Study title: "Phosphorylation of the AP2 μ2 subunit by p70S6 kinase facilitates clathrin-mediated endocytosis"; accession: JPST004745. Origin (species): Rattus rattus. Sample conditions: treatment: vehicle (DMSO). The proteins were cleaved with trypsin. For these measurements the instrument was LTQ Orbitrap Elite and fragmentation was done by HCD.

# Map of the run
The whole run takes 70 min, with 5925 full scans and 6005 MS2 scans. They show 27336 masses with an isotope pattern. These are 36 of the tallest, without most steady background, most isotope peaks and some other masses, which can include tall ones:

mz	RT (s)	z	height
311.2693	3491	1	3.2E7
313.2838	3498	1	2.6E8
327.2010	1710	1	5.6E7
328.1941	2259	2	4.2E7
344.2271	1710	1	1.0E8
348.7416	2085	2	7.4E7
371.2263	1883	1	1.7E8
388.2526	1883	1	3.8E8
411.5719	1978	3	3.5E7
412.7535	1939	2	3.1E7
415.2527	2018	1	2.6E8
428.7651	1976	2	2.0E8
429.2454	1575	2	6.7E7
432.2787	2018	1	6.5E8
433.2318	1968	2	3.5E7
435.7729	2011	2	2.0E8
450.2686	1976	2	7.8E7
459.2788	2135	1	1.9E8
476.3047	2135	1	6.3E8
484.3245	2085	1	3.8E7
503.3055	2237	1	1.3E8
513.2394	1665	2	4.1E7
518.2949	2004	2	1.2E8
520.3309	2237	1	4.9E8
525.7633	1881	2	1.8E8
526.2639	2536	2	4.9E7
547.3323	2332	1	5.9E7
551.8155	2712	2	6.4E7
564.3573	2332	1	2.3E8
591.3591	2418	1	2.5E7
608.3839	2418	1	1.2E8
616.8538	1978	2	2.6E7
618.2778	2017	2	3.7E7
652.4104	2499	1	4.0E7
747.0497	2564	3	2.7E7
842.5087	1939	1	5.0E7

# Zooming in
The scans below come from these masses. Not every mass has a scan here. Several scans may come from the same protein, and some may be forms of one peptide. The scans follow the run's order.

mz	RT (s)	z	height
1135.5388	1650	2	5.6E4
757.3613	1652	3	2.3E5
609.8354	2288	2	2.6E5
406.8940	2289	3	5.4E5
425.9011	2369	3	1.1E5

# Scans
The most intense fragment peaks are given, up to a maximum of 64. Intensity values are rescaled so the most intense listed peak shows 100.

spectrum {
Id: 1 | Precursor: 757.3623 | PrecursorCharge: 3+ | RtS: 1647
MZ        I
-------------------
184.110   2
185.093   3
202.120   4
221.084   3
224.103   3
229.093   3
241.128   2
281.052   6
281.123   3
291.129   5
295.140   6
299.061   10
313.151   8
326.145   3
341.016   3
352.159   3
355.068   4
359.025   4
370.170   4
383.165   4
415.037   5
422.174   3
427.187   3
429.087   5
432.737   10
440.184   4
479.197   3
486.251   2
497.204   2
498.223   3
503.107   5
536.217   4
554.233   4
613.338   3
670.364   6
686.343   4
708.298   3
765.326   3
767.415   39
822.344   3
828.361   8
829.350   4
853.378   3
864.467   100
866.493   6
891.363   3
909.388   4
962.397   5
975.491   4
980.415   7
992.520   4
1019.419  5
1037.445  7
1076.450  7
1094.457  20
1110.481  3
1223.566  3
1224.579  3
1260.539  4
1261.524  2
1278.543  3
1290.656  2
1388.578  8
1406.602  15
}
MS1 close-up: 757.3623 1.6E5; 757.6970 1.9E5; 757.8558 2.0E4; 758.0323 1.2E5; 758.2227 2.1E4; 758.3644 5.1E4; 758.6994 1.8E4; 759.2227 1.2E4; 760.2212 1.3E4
Best hit: GGGPGGGGPGGGGASGGPSQPPGGGGPGIR (0.98)
Interpreted peaks:
y7 613.338
y8 670.364
y9 767.415
y10 864.467
y10(2+) 432.737
y11 992.520
y15 1290.656
b5 326.145
b6 383.165
b7 440.184
b8 497.204
b11 708.298
b12 765.326
b13 822.344
b15 980.415
b16 1037.445
b17 1094.457
b19 1278.543
b20 1406.602
y11-17 975.491
b7-18 422.174
b8-18 479.197
b15-18 962.397
b16-18 1019.419
b17-18 1076.450
b19-18 1260.539
b20-18 1388.578
PS internal 185.093
GGGG internal 229.093
PSQ-18 internal 295.140
PSQ internal 313.151
GPSQ internal 370.170

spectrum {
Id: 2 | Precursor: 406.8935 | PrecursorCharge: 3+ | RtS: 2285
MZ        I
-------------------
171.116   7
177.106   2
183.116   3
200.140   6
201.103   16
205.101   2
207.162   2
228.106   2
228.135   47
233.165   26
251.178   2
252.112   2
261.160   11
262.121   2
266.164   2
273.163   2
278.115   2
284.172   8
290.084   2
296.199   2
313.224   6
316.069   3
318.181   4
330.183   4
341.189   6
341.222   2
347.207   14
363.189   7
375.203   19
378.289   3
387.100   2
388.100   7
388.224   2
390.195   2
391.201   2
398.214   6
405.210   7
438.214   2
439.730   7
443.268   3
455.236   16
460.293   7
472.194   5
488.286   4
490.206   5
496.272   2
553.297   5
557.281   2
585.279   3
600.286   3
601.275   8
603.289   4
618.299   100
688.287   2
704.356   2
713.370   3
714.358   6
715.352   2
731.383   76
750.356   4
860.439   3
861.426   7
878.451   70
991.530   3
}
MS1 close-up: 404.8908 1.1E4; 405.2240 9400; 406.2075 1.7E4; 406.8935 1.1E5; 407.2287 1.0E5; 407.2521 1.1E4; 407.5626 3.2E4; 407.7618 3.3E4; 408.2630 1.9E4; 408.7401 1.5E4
Best hit: QVLFLEWQR (0.90)
Interpreted peaks:
y4 618.299
y5 731.383
y6 878.451
y6(2+) 439.730
y7 991.530
y7(2+) 496.272
b2 228.135
b3 341.222
b4 488.286
y4-18 600.286
y4-17 601.275
y5-18 713.370
y5-17 714.358
y6-18 860.439
y6-17 861.426
a2 200.140
a3 313.224
a4 460.293
LF-28 internal 233.165
LF internal 261.160

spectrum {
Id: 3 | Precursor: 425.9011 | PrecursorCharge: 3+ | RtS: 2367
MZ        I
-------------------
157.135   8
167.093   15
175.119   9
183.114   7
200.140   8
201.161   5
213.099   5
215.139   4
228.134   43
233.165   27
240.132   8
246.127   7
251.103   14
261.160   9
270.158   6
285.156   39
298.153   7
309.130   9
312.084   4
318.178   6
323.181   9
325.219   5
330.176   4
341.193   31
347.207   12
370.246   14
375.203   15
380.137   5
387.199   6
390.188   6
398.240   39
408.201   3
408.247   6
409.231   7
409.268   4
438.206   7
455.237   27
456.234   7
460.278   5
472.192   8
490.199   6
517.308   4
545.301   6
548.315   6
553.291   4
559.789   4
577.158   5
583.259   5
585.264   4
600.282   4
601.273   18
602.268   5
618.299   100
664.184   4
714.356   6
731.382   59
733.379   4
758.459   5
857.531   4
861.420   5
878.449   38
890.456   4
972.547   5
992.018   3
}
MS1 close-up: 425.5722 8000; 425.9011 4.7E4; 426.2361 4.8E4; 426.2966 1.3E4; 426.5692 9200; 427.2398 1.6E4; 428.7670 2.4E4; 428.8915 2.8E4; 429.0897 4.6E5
Compared with scan 2, the neutral mass is about 57.02 Da heavier. The peaks in common include scan 2's y4, y5 and y6. Shifted by that mass: that scan's b2 to 285.156, b3 to 398.240.
Best hit: (+57.02)-QVLFLEWQR (0.75)
Interpreted peaks:
y1 175.119
y4 618.299
y5 731.382
y6 878.449
b2 285.156
b3 398.240
y4-17 601.273
y5-17 714.356
y6-17 861.420
a3 370.246
LF-28 internal 233.165
LF internal 261.160

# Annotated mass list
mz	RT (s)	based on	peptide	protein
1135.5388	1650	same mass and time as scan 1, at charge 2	GGGPGGGGPGGGGASGGPSQPPGGGGPGIR	Khsrp
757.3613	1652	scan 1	GGGPGGGGPGGGGASGGPSQPPGGGGPGIR	Khsrp
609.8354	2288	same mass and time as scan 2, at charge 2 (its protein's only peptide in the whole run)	QVLFLEWQR	B3gnt3 (rests on one peptide)
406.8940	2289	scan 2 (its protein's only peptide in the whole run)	QVLFLEWQR	B3gnt3 (rests on one peptide)
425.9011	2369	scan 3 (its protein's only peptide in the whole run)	(+57.02)-QVLFLEWQR (uncertain)	B3gnt3, if the peptide is right (rests on one peptide)